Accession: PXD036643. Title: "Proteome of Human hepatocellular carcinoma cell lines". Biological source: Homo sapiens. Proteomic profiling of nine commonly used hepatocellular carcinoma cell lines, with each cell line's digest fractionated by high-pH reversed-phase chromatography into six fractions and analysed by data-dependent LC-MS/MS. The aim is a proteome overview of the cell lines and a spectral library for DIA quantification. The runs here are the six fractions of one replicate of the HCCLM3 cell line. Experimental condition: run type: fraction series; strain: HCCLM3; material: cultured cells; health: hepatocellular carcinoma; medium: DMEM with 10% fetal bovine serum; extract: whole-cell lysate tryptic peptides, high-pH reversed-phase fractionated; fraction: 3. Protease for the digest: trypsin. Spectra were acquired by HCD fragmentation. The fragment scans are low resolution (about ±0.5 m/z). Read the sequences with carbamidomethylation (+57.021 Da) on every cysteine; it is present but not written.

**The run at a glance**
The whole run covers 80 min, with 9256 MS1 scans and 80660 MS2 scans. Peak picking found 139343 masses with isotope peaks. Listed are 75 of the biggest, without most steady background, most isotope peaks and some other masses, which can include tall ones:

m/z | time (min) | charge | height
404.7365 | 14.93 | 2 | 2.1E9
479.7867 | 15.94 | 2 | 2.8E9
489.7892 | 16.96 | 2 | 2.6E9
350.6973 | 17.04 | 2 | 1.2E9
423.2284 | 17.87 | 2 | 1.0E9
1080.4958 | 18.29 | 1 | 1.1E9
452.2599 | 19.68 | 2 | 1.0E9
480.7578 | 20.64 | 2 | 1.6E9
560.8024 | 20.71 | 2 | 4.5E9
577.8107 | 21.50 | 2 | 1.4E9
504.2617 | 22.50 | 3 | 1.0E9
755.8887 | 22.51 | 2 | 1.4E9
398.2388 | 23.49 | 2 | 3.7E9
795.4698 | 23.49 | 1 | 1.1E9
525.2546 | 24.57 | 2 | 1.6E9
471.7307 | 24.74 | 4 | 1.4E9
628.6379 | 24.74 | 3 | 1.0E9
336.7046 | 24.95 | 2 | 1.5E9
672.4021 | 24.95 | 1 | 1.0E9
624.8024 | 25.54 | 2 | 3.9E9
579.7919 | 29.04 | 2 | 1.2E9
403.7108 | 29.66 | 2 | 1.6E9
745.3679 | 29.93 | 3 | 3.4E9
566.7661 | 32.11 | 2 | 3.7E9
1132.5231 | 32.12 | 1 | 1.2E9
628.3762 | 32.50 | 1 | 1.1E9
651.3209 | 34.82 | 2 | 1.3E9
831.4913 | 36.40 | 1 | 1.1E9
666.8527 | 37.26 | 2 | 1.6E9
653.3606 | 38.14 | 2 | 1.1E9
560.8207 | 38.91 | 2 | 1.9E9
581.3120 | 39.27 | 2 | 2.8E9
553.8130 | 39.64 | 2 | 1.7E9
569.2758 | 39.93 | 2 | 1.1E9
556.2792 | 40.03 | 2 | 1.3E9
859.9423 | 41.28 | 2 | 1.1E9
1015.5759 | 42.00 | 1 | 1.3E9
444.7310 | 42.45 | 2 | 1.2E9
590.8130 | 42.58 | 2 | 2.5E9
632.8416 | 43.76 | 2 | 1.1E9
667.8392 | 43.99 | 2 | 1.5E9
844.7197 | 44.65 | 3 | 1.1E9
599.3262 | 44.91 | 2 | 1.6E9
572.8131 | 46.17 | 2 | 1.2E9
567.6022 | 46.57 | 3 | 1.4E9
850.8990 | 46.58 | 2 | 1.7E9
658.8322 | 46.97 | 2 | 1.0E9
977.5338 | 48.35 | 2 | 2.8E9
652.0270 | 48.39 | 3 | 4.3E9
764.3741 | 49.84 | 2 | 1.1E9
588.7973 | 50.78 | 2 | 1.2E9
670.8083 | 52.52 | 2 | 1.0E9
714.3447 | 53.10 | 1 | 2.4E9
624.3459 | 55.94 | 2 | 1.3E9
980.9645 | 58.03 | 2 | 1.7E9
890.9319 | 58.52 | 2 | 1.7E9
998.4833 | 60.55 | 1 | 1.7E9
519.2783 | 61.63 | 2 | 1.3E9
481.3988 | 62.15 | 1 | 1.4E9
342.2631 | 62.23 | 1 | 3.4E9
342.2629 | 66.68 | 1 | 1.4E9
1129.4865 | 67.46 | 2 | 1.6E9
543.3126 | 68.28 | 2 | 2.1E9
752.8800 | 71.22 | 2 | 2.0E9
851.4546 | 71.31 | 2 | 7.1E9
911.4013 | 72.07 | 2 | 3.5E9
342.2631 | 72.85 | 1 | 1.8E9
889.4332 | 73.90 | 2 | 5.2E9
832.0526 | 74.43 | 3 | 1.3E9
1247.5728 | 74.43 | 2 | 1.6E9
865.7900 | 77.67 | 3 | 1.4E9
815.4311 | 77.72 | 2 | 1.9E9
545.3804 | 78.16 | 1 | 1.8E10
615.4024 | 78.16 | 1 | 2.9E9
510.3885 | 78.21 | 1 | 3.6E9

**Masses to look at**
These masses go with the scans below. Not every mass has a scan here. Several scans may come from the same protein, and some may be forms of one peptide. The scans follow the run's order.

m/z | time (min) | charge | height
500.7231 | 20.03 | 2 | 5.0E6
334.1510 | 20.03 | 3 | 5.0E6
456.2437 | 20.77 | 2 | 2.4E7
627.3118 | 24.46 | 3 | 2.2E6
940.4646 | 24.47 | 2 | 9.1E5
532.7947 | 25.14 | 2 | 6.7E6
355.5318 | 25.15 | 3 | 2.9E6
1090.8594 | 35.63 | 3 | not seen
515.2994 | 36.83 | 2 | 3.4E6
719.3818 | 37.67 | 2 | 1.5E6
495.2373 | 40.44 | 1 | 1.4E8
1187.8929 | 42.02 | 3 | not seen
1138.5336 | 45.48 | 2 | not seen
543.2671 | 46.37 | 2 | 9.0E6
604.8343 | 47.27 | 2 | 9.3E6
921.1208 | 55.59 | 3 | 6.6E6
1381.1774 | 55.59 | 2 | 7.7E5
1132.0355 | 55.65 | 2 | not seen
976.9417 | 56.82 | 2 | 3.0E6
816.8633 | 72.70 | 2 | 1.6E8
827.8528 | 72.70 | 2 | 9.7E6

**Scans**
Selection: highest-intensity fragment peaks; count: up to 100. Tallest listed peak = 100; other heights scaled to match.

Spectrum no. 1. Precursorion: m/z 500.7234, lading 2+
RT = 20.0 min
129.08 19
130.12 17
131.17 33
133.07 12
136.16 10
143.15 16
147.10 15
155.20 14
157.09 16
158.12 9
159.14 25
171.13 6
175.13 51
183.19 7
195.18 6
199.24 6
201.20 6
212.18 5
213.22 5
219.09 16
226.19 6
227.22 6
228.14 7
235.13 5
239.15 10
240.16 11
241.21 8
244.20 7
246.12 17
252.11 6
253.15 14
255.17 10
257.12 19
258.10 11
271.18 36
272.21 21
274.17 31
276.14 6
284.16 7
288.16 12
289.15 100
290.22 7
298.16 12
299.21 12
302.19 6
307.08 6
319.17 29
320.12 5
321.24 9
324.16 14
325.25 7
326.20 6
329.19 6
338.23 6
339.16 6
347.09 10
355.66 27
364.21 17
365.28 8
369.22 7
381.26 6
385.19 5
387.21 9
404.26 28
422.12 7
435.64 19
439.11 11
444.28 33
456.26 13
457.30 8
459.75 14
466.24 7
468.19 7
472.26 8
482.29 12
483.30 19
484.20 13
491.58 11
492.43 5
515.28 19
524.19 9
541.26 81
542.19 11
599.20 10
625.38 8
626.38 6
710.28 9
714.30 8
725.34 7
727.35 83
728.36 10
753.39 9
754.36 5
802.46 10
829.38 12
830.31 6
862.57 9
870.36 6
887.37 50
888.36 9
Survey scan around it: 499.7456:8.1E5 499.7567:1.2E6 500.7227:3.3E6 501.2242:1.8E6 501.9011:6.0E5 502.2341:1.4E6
What each peak is: y1-18 at 157.09 | W immonium at 159.14 | y1 at 175.13 | a2 at 246.12 | y2-18 or y4^2+ at 271.18 | b2 at 274.17 | y2 at 289.15 | y5^2+ at 364.21 | y3-17 at 387.21 | y3 at 404.26 | y6^2+ at 444.28 | y4-17 at 524.19 | y4 at 541.26 | y4 M+1 at 542.19 | y5-17 at 710.28 | y5 at 727.35 | y5 M+1 at 728.36 | y6-17 at 870.36 | y6 at 887.37 | y6 M+1 at 888.36
Candidates:
- ICWHDNR (confident, 99%)

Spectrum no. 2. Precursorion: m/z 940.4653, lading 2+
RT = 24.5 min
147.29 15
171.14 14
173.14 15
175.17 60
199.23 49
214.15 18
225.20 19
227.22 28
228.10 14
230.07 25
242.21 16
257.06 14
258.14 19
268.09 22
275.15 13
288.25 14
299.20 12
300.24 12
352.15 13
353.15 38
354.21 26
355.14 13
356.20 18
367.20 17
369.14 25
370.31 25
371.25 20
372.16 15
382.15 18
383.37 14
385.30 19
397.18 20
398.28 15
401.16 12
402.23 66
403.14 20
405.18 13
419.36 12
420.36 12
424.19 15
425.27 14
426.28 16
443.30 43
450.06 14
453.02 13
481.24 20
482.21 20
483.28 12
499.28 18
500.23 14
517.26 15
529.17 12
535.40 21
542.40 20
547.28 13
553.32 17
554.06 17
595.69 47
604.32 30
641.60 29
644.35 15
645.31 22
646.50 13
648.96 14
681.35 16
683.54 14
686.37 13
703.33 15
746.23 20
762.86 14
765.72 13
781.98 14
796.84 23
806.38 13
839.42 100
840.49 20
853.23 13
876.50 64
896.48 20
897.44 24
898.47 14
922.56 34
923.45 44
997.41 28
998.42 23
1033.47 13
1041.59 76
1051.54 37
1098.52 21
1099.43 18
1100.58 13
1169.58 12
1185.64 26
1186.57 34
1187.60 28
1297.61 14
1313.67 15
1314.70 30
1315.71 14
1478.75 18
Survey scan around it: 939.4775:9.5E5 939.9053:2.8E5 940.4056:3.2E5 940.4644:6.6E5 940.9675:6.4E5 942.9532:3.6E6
What each peak is: y1 at 175.17 | a2 at 199.23 | b2 at 227.22 | y2 at 288.25 | b3 at 356.20 | y3-17 at 385.30 | y3 at 402.23 | y3 M+1 at 403.14 | y4-18 at 499.28 | y4 at 517.26 | y10^2+ at 604.32 | y5 at 645.31 | y13^2+ at 762.86 | y7 at 839.42 | y7 M+1 at 840.49 | y9-18 at 1033.47 | b9 at 1041.59 | y9 at 1051.54 | b10 at 1098.52 | b10 M+1 at 1099.43 | b13 at 1478.75
Candidates:
- LLETTDRPDGHQN[Deamidated]NLR (confident, 98%)

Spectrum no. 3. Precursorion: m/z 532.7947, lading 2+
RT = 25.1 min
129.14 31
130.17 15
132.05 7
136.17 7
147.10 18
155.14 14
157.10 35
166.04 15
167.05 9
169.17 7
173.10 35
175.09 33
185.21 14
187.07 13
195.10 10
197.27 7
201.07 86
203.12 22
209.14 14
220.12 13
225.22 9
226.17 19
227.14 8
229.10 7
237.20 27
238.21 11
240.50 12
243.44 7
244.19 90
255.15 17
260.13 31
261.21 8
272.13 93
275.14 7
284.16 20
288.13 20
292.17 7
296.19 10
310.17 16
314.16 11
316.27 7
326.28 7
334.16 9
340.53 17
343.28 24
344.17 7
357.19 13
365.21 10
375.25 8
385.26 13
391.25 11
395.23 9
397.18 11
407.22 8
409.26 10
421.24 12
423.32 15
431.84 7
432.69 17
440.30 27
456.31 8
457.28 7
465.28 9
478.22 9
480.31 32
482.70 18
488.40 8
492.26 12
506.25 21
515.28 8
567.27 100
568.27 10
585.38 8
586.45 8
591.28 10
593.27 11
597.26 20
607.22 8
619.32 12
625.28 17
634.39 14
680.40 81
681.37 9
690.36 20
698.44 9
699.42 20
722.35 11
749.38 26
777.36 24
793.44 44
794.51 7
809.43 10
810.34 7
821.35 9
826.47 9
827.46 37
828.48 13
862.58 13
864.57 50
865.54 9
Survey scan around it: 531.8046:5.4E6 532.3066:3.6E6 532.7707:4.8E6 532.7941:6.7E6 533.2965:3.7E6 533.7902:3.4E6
What each peak is: y1-18 at 157.10 | a2 at 173.10 | y1 at 175.09 | b2 at 201.07 | a3 at 244.19 | y2-17 or b3-17 at 255.15 | y2 or b3 at 272.13 | y5-18^2+ at 275.14 | y3-17 at 326.28 | y3 at 343.28 | a4 at 357.19 | b4 at 385.26 | y4 at 480.31 | y9-18^2+ at 488.40 | y5 at 567.27 | y5 M+1 at 568.27 | b6 at 585.38 | y6 at 680.40 | y6 M+1 at 681.37 | b7 at 722.35 | y7 at 793.44 | y7 M+1 at 794.51 | y8 at 864.57 | y8 M+1 at 865.54
Candidates:
- AEALLSHAPR (confident, 99%)

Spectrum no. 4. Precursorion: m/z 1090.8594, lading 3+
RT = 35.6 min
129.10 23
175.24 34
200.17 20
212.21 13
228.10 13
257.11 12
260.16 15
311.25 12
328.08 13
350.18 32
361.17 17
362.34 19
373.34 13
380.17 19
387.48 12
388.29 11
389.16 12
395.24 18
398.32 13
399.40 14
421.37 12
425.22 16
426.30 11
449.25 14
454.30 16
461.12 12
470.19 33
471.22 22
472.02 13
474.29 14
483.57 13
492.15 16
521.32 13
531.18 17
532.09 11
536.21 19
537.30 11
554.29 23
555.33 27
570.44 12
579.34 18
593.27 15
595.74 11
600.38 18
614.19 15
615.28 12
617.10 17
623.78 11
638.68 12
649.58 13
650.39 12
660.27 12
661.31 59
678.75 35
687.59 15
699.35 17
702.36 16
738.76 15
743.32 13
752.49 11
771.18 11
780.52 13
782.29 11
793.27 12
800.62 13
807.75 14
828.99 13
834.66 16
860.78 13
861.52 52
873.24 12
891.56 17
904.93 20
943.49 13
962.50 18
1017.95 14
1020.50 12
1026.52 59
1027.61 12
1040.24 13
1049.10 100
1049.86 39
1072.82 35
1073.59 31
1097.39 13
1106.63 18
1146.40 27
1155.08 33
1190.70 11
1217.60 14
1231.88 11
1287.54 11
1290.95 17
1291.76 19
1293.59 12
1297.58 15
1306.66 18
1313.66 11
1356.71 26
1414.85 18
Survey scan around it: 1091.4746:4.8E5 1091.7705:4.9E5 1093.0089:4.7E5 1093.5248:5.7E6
What each peak is: b2 at 129.10 | y1 at 175.24 | b3 at 257.11 | y3 at 373.34 | b5-18 at 425.22 | y4 at 470.19 | b7-17 at 660.27 | y13^2+ at 687.59 | b9 at 891.56 | b10 at 962.50 | y21^2+ at 1020.50 | y22^2+ at 1049.10 | y23^2+ at 1106.63 | y24^2+ at 1155.08 | y25^2+ at 1190.70 | y27^2+ at 1297.58 | y13-17 at 1356.71 | y29^2+ at 1414.85
Candidates:
- GAQGEPHDVAPN[Deamidated]GPSAGGLAIPQSSSSSSRPPTR (fairly confident, 90%)

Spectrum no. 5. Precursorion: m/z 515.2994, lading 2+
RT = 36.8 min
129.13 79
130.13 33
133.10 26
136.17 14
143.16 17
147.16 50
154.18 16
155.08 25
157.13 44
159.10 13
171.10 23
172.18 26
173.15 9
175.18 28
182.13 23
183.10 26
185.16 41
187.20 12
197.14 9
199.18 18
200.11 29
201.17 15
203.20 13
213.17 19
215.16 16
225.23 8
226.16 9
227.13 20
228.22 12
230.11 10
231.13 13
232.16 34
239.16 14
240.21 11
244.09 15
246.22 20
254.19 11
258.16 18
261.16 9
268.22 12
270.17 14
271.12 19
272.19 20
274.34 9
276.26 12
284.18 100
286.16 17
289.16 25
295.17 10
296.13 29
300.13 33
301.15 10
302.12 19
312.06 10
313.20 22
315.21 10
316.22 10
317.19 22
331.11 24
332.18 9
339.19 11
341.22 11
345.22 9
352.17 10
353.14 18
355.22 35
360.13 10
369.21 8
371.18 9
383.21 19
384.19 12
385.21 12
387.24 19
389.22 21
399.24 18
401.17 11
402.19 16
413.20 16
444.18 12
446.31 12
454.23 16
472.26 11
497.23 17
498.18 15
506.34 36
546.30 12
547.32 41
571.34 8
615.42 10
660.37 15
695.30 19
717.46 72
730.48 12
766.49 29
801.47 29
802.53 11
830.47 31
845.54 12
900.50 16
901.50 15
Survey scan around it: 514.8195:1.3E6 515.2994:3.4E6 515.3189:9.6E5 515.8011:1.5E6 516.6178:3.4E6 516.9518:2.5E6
What each peak is: y1-18 at 129.13 | y1 at 147.16 | a2 at 172.18 | b2-18 at 182.13 | b2-17 at 183.10 | b2 at 200.11 | y2 at 246.22 | b3-18 at 295.17 | b3-17 at 296.13 | b3 at 313.20 | y3 at 317.19 | b4-18 at 352.17 | b4-17 at 353.14 | y4 at 446.31 | precursor-18^2+ at 506.34 | y5 at 547.32 | y6 at 660.37 | y7 at 717.46 | y8 at 830.47 | y9 at 901.50
Candidates:
- QALGLTEAVK (confident, 99%)

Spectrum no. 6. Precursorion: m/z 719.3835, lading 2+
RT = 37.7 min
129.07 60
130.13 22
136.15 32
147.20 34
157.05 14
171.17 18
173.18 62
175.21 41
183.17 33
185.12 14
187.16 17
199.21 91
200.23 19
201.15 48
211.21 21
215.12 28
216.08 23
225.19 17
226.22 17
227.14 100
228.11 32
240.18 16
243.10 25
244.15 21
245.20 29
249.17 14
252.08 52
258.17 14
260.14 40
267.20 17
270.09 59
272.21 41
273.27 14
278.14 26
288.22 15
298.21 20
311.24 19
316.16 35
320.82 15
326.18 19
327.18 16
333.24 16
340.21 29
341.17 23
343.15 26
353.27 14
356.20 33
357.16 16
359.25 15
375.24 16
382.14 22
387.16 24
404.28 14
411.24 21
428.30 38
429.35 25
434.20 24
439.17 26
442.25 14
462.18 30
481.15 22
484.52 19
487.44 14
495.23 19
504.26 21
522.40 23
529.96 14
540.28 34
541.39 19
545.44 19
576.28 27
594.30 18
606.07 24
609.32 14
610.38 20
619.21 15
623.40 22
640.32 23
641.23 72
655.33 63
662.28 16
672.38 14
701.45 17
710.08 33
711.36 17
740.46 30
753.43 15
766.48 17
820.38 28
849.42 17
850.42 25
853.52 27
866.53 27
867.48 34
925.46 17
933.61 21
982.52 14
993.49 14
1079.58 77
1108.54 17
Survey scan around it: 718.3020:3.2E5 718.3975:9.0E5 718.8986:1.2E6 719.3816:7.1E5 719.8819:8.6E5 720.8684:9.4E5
What each peak is: y1-18 at 129.07 | y1 at 147.20 | a2 at 173.18 | b2-18 at 183.17 | b2 at 201.15 | y2 or a3 at 260.14 | b3-18 at 270.09 | b3 at 288.22 | b4 at 359.25 | y3 at 375.24 | y4 at 504.26 | y9^2+ at 540.28 | y5 at 641.23 | precursor-18^2+ at 710.08 | y6 at 740.46 | y7 at 853.52 | y8 at 982.52 | y9 at 1079.58
Candidates:
- LSSAPEIVHEDLK (confident, 99%)

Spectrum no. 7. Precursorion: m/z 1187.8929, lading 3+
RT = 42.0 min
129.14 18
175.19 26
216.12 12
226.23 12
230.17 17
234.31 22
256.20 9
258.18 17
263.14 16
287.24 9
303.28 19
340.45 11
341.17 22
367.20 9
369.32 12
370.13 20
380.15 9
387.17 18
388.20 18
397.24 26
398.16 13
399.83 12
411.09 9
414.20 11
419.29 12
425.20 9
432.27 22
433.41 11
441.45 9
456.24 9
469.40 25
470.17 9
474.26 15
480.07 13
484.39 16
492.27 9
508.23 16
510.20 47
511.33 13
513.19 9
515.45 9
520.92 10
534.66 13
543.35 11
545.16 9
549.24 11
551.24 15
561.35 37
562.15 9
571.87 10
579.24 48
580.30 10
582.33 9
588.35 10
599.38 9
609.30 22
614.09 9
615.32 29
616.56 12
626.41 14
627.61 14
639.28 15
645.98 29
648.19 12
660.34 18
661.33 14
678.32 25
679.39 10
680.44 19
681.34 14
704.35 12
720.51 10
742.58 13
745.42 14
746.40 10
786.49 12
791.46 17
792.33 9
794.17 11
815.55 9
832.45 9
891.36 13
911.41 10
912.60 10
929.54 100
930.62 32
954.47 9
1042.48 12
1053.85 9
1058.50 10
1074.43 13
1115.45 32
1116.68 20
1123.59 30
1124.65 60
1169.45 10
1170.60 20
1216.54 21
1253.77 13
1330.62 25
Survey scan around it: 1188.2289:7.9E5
What each peak is: y1 at 175.19 | b2 at 216.12 | b3 at 287.24 | y2 at 303.28 | b4 at 388.20 | y3-18 at 414.20 | y3 at 432.27 | b5-18 at 469.40 | y4 at 561.35 | y4 M+1 at 562.15 | b6 at 615.32 | b14^2+ at 627.61 | y6 at 745.42 | b17^2+ at 794.17 | y7 at 832.45 | y8 at 929.54 | y8 M+1 at 930.62 | y9 at 1058.50 | y10 at 1115.45 | b13 at 1124.65 | y11 at 1216.54 | b14 at 1253.77 | y12 at 1330.62
Candidates:
- KSATVKPGAVGAGEFVSPCESGDNTGEPSALEEQR (confident, 99%)

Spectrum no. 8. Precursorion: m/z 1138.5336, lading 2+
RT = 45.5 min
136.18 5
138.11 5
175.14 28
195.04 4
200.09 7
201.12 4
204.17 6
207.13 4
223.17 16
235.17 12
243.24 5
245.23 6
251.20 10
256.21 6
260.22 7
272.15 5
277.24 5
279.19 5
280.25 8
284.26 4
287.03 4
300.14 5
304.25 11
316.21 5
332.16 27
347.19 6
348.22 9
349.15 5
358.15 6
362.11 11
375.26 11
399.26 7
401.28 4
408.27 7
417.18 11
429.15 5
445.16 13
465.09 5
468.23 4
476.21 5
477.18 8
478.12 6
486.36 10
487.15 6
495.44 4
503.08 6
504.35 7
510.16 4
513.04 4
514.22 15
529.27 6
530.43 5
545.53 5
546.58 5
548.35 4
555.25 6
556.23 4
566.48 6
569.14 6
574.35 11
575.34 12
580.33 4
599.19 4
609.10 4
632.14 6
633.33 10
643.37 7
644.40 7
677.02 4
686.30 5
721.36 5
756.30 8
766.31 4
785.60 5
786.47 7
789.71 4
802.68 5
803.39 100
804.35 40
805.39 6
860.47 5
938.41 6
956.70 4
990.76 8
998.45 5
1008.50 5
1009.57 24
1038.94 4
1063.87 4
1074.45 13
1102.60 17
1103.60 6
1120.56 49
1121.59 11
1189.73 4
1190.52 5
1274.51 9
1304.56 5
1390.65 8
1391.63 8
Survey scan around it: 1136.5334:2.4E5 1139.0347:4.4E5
What each peak is: y1 at 175.14 | b2 at 200.09 | b3-18 at 279.19 | b3-17 at 280.25 | y2 at 304.25 | y3 at 375.26 | y4-18 at 486.36 | y4 at 504.35 | b5-17 at 514.22 | y5 at 575.34 | b6 at 644.40 | y7 at 803.39 | y7 M+1 at 804.35 | y9-17 at 998.45 | y20^2+ at 1074.45 | y10 at 1102.60 | y10 M+1 at 1103.60 | y13 at 1390.65 | y13 M+1 at 1391.63
Candidates:
- QAPPHIELSNSSPDPMAEAER (confident, 99%)

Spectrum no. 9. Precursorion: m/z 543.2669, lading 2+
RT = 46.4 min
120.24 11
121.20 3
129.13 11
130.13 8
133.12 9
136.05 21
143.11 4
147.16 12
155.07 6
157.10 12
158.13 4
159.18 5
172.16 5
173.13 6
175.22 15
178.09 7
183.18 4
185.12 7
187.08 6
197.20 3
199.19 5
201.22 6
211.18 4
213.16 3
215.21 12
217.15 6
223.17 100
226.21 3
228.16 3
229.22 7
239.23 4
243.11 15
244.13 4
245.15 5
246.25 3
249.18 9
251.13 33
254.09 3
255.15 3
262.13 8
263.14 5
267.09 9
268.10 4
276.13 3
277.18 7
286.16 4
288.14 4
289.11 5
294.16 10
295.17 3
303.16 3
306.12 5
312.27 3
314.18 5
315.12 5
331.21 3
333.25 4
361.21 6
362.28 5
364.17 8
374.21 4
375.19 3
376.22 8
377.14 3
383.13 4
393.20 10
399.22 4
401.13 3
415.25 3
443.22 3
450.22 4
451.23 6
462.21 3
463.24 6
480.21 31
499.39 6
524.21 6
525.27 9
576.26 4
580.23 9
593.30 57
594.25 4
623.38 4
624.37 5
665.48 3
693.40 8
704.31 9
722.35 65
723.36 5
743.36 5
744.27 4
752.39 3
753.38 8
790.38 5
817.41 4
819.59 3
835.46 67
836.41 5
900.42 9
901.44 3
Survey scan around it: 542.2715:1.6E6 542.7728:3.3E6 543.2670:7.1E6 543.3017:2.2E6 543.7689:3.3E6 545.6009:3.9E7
What each peak is: Y immonium at 136.05 | y1-18 at 157.10 | y1 at 175.22 | a2 at 223.17 | b2 at 251.13 | y2-17 at 289.11 | y2 at 306.12 | b3 at 364.17 | y3-17 at 376.22 | y3 at 393.20 | y4-18 at 462.21 | y4-17 at 463.24 | y4 at 480.21 | y5-17 at 576.26 | y5 at 593.30 | y5 M+1 at 594.25 | b6 at 693.40 | y6-18 at 704.31 | y6 at 722.35 | y6 M+1 at 723.36 | y7-18 at 817.41 | y7 at 835.46 | y7 M+1 at 836.41
Candidates:
- SYLEISSMR (confident, 99%)

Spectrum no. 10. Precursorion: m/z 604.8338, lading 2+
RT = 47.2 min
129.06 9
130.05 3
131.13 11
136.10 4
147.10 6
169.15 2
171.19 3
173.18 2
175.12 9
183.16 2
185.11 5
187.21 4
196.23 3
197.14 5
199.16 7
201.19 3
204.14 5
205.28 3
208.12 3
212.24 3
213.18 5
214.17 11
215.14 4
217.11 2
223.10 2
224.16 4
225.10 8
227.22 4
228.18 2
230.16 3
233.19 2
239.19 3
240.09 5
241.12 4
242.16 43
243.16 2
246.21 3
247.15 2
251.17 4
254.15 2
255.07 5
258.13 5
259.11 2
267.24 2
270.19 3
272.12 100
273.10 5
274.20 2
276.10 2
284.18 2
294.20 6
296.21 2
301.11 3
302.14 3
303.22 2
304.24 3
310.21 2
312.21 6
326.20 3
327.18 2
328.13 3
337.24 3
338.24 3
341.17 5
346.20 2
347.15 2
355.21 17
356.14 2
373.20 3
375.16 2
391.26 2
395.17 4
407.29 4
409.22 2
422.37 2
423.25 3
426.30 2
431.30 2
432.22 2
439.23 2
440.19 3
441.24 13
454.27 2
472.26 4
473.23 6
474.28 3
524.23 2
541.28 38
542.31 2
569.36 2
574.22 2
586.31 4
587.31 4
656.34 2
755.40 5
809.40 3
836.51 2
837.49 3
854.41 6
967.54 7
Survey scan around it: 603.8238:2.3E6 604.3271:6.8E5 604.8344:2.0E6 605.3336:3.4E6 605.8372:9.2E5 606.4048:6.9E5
What each peak is: y1 at 175.12 | a2 at 214.17 | b2-18 at 224.16 | b2-17 at 225.10 | b2 at 242.16 | y2 at 272.12 | b3-18 at 337.24 | b3 at 355.21 | b3 M+1 at 356.14 | b4 at 454.27 | y5-17 at 524.23 | y5 at 541.28 | y5 M+1 at 542.31 | y6 at 656.34 | y7 at 755.40 | y8 at 854.41 | y9 at 967.54
Candidates:
- LQLVVDPGDPR (confident, 99%)

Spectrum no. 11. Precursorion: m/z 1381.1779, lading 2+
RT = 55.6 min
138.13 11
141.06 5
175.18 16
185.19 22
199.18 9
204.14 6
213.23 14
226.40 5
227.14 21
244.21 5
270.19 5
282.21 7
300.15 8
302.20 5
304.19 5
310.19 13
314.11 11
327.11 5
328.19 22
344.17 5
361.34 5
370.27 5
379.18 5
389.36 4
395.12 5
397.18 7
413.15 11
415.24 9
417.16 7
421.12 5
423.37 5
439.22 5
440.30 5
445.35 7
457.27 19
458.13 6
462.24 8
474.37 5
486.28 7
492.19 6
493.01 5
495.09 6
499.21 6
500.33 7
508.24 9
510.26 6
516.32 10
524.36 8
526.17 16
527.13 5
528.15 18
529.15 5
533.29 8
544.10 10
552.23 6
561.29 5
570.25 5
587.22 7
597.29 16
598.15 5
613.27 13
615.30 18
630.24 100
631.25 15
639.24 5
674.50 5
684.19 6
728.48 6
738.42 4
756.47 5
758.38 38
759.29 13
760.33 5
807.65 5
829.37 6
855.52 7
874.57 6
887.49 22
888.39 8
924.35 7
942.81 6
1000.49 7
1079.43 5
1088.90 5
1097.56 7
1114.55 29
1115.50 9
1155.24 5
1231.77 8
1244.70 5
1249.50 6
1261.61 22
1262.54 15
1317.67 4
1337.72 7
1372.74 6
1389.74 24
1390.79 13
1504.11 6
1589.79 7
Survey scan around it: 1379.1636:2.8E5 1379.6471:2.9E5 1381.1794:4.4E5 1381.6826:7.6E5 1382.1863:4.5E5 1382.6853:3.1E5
What each peak is: y1 at 175.18 | a2 at 185.19 | b2 at 213.23 | b3-18 at 282.21 | b3 at 300.15 | y2 at 304.19 | y3-17 at 344.17 | y3 at 361.34 | b4-18 at 379.18 | b4 at 397.18 | y4 at 462.24 | b5-18 at 508.24 | y5-17 at 516.32 | b5 at 526.17 | b5 M+1 at 527.13 | y5 at 533.29 | y6-17 at 613.27 | y6 at 630.24 | y6 M+1 at 631.25 | a7 at 728.48 | b7-18 at 738.42 | b7 at 756.47 | y7 at 758.38 | y7 M+1 at 759.29 | y8 at 887.49 | y8 M+1 at 888.39 | y9 at 1000.49 | y10-17 at 1097.56 | y10 at 1114.55 | y10 M+1 at 1115.50 | y11 at 1261.61 | y11 M+1 at 1262.54 | y12 at 1389.74 | y12 M+1 at 1390.79 | y14 at 1589.79
Candidates:
- LVSPETEASEESLQFNLEKPATGER (confident, 99%)

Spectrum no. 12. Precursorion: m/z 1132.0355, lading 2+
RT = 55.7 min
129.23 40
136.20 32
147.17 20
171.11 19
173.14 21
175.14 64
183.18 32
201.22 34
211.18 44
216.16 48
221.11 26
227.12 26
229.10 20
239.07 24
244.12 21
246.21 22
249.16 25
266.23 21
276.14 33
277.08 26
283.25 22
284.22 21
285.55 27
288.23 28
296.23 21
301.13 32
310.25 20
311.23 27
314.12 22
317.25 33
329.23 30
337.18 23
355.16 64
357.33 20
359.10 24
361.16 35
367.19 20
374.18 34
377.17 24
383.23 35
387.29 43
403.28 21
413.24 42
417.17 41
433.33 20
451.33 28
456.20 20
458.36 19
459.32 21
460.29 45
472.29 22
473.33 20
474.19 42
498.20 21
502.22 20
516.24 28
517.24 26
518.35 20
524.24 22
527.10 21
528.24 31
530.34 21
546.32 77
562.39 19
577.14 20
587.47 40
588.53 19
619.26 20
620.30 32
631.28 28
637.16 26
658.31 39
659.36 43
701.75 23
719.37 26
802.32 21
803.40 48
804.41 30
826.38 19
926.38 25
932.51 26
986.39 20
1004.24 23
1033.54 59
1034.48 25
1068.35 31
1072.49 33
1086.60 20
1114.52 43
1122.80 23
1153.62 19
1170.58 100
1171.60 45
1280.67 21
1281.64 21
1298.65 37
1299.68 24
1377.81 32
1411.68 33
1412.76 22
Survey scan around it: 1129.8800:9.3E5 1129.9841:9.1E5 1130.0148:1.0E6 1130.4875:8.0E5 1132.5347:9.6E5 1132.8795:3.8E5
What each peak is: b2 at 129.23 | y1 at 175.14 | b3 at 216.16 | y2 at 288.23 | b4-18 at 311.23 | b4 at 329.23 | y3 at 387.29 | y4 at 516.24 | b7-18 at 719.37 | y7 at 803.40 | y7 M+1 at 804.41 | y8 at 932.51 | y9 at 1033.54 | y9 M+1 at 1034.48 | y18^2+ at 1068.35 | y10-17 at 1153.62 | y10 at 1170.58 | y10 M+1 at 1171.60 | y11-18 at 1280.67 | y11-17 at 1281.64 | y11 at 1298.65 | y11 M+1 at 1299.68 | y12 at 1411.68 | y12 M+1 at 1412.76
Candidates:
- GASLFTCDLQHTETGEEVLR (confident, 99%)

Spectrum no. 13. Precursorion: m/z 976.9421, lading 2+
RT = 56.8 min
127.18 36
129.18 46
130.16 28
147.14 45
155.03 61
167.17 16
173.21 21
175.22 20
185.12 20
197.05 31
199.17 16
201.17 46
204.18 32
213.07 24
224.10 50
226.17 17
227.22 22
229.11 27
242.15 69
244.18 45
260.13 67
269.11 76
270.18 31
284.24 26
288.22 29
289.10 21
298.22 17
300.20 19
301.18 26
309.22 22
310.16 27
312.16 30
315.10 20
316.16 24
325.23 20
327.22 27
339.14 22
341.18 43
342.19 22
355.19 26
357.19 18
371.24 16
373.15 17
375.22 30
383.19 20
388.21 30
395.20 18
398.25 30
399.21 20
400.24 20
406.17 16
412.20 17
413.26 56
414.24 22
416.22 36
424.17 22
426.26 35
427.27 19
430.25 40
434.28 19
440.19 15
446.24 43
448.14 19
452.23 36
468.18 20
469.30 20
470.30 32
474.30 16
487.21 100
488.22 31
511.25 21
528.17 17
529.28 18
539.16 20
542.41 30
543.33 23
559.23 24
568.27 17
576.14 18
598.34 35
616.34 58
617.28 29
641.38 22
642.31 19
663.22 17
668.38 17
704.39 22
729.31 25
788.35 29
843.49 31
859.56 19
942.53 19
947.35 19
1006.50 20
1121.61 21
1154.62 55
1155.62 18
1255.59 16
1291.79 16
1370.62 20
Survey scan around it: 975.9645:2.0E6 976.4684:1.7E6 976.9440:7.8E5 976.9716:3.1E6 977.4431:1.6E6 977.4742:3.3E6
What each peak is: a2 at 127.18 | y1-18 at 129.18 | y1 at 147.14 | b2 at 155.03 | y2-18 at 242.15 | y2 at 260.13 | b3 at 269.11 | y3-18 at 357.19 | y3 at 375.22 | a4 at 388.21 | b4-18 at 398.25 | b4 at 416.22 | y9^2+ at 430.25 | y4 at 446.24 | b5-17 at 559.23 | b5 at 576.14 | b6 at 704.39 | y8 at 788.35 | y9 at 859.56 | b8 at 947.35 | y10 at 1006.50 | y11 at 1121.61
Candidates:
- PGNFCQQDFAGGDIADLK (confident, 98%)

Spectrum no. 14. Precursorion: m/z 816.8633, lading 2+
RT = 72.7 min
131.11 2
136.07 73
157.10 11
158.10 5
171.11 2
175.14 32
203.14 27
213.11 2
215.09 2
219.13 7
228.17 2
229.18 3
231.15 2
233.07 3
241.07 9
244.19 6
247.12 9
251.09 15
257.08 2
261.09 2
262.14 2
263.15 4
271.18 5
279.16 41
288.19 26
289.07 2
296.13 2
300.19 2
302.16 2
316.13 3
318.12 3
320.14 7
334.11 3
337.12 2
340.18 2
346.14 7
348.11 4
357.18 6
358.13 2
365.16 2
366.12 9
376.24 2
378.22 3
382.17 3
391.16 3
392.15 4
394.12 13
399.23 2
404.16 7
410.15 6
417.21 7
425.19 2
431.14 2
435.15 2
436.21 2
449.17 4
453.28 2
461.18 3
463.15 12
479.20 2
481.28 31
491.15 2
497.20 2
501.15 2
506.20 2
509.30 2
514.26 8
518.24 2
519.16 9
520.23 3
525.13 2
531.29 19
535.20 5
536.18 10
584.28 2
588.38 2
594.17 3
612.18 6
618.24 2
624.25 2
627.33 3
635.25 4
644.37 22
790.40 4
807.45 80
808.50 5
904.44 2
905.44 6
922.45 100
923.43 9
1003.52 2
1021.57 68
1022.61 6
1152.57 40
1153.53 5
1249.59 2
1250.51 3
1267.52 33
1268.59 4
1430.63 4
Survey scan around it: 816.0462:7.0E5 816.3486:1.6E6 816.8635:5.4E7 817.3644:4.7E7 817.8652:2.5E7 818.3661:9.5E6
What each peak is: Y immonium at 136.07 | y1-18 at 157.10 | y1 at 175.14 | b2 at 203.14 | y2-17 at 271.18 | y2 at 288.19 | b3-18 at 348.11 | b3 at 366.12 | y3 at 417.21 | b4-18 at 463.15 | b4 at 481.28 | y4-17 at 514.26 | y4 at 531.29 | a5 at 584.28 | b5-18 at 594.17 | b5 at 612.18 | y5-17 at 627.33 | y5 at 644.37 | y6-17 at 790.40 | y6 at 807.45 | y6 M+1 at 808.50 | y7-18 at 904.44 | y7-17 at 905.44 | y7 at 922.45 | y7 M+1 at 923.43 | y8 at 1021.57 | y8 M+1 at 1022.61 | y9 at 1152.57 | y9 M+1 at 1153.53 | y10-18 at 1249.59 | y10-17 at 1250.51 | y10 at 1267.52 | y10 M+1 at 1268.59
Candidates:
- SDYDMVDYLNELR (confident, 99%)

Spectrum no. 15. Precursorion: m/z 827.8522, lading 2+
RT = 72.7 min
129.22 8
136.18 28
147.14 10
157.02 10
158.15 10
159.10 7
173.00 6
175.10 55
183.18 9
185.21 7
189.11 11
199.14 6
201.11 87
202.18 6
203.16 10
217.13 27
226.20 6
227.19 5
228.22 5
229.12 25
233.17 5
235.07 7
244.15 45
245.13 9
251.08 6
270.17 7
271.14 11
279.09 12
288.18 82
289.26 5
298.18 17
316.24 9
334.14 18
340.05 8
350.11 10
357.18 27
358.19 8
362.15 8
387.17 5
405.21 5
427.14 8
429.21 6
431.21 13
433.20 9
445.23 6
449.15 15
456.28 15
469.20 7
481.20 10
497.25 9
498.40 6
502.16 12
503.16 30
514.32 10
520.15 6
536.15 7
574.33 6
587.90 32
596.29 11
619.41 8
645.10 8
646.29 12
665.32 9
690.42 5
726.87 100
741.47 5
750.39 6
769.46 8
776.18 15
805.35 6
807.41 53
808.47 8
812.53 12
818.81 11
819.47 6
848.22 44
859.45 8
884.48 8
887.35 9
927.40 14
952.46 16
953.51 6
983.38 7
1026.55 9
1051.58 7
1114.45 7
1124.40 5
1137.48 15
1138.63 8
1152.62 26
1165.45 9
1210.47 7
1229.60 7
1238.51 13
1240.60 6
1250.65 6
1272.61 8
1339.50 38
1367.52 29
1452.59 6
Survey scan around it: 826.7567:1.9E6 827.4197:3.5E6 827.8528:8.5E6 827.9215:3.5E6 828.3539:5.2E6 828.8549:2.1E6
Compared with scan 14, this peptide measures about 21.98 Da heavier. Shared peaks include that scan's b2, y2, y6 and y9. Shifted by that mass: scan 14's b4 to 503.16.
What each peak is: Y immonium at 136.18 | y1-18 at 157.02 | y1 or a2 at 175.10 | b2 at 203.16 | y2-18 at 270.17 | y2-17 at 271.14 | y2 at 288.18 | b4 at 503.16 | y4-17 at 514.32 | y11^2+ at 726.87 | y6 at 807.41 | y6 M+1 at 808.47 | precursor-18^2+ at 818.81 | b7 at 848.22 | a8 at 983.38 | b9 at 1124.40 | y9 at 1152.62 | a10 at 1210.47 | b10 at 1238.51 | y10-17 at 1272.61 | a11 at 1339.50 | b11 at 1367.52
Candidates:
- SDYDMVDYLNELR plus a sodium ion in place of a proton (+21.982 Da), site not determined (fairly confident, 90%)

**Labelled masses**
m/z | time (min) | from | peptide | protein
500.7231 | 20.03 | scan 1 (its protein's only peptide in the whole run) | ICWHDNR | NSMAF (rests on one peptide)
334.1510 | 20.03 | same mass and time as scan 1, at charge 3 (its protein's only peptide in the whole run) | ICWHDNR | NSMAF (rests on one peptide)
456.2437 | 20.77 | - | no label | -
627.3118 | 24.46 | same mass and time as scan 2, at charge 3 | LLETTDRPDGHQN[Deamidated]NLR | KPNB1
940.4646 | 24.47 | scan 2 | LLETTDRPDGHQN[Deamidated]NLR | KPNB1
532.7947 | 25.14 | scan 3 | AEALLSHAPR | CDK16
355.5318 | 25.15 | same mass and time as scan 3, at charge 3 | AEALLSHAPR | CDK16
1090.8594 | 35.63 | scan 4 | GAQGEPHDVAPN[Deamidated]GPSAGGLAIPQSSSSSSRPPTR | PAK4
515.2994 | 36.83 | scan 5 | QALGLTEAVK | GTF2I
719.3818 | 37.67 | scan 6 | LSSAPEIVHEDLK | CDK16
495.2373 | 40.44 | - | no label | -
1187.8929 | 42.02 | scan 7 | KSATVKPGAVGAGEFVSPCESGDNTGEPSALEEQR | TP53BP1
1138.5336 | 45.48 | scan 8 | QAPPHIELSNSSPDPMAEAER | PALM2AKAP2
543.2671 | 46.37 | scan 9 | SYLEISSMR | GTF2I
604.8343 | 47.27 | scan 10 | LQLVVDPGDPR | PAK4
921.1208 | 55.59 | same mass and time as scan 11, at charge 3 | LVSPETEASEESLQFNLEKPATGER | TP53BP1
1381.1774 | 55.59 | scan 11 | LVSPETEASEESLQFNLEKPATGER | TP53BP1
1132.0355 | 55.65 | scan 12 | GASLFTCDLQHTETGEEVLR | VPS39
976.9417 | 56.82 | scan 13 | PGNFCQQDFAGGDIADLK | FPGT
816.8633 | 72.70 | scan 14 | SDYDMVDYLNELR | KPNB1
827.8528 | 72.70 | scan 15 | SDYDMVDYLNELR, carrying a sodium ion in place of a proton (+21.982 Da) at an undetermined site | KPNB1

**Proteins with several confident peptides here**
- Scans 2, 14 and 15: 2 peptides of Importin subunit beta-1 (KPNB1, Q14974). These scans cover residues 510-525 and 750-762 of its 876 residues.
- Scans 3 and 6: 2 peptides of Cyclin-dependent kinase 16 (CDK16, Q00536). These scans cover residues 63-75 and 405-414 of its 496 residues.
- Scans 4 and 10: 2 peptides of Serine/threonine-protein kinase PAK 4 (PAK4, O96013). These scans cover residues 219-252 and 308-318 of its 591 residues.
- Scans 5 and 9: 2 peptides of General transcription factor II-I (GTF2I, P78347). These scans cover residues 585-594 and 919-927 of its 998 residues.
- Scans 7 and 11: 2 peptides of TP53-binding protein 1 (TP53BP1, Q12888). These scans cover residues 991-1015 and 1685-1719 of its 1972 residues.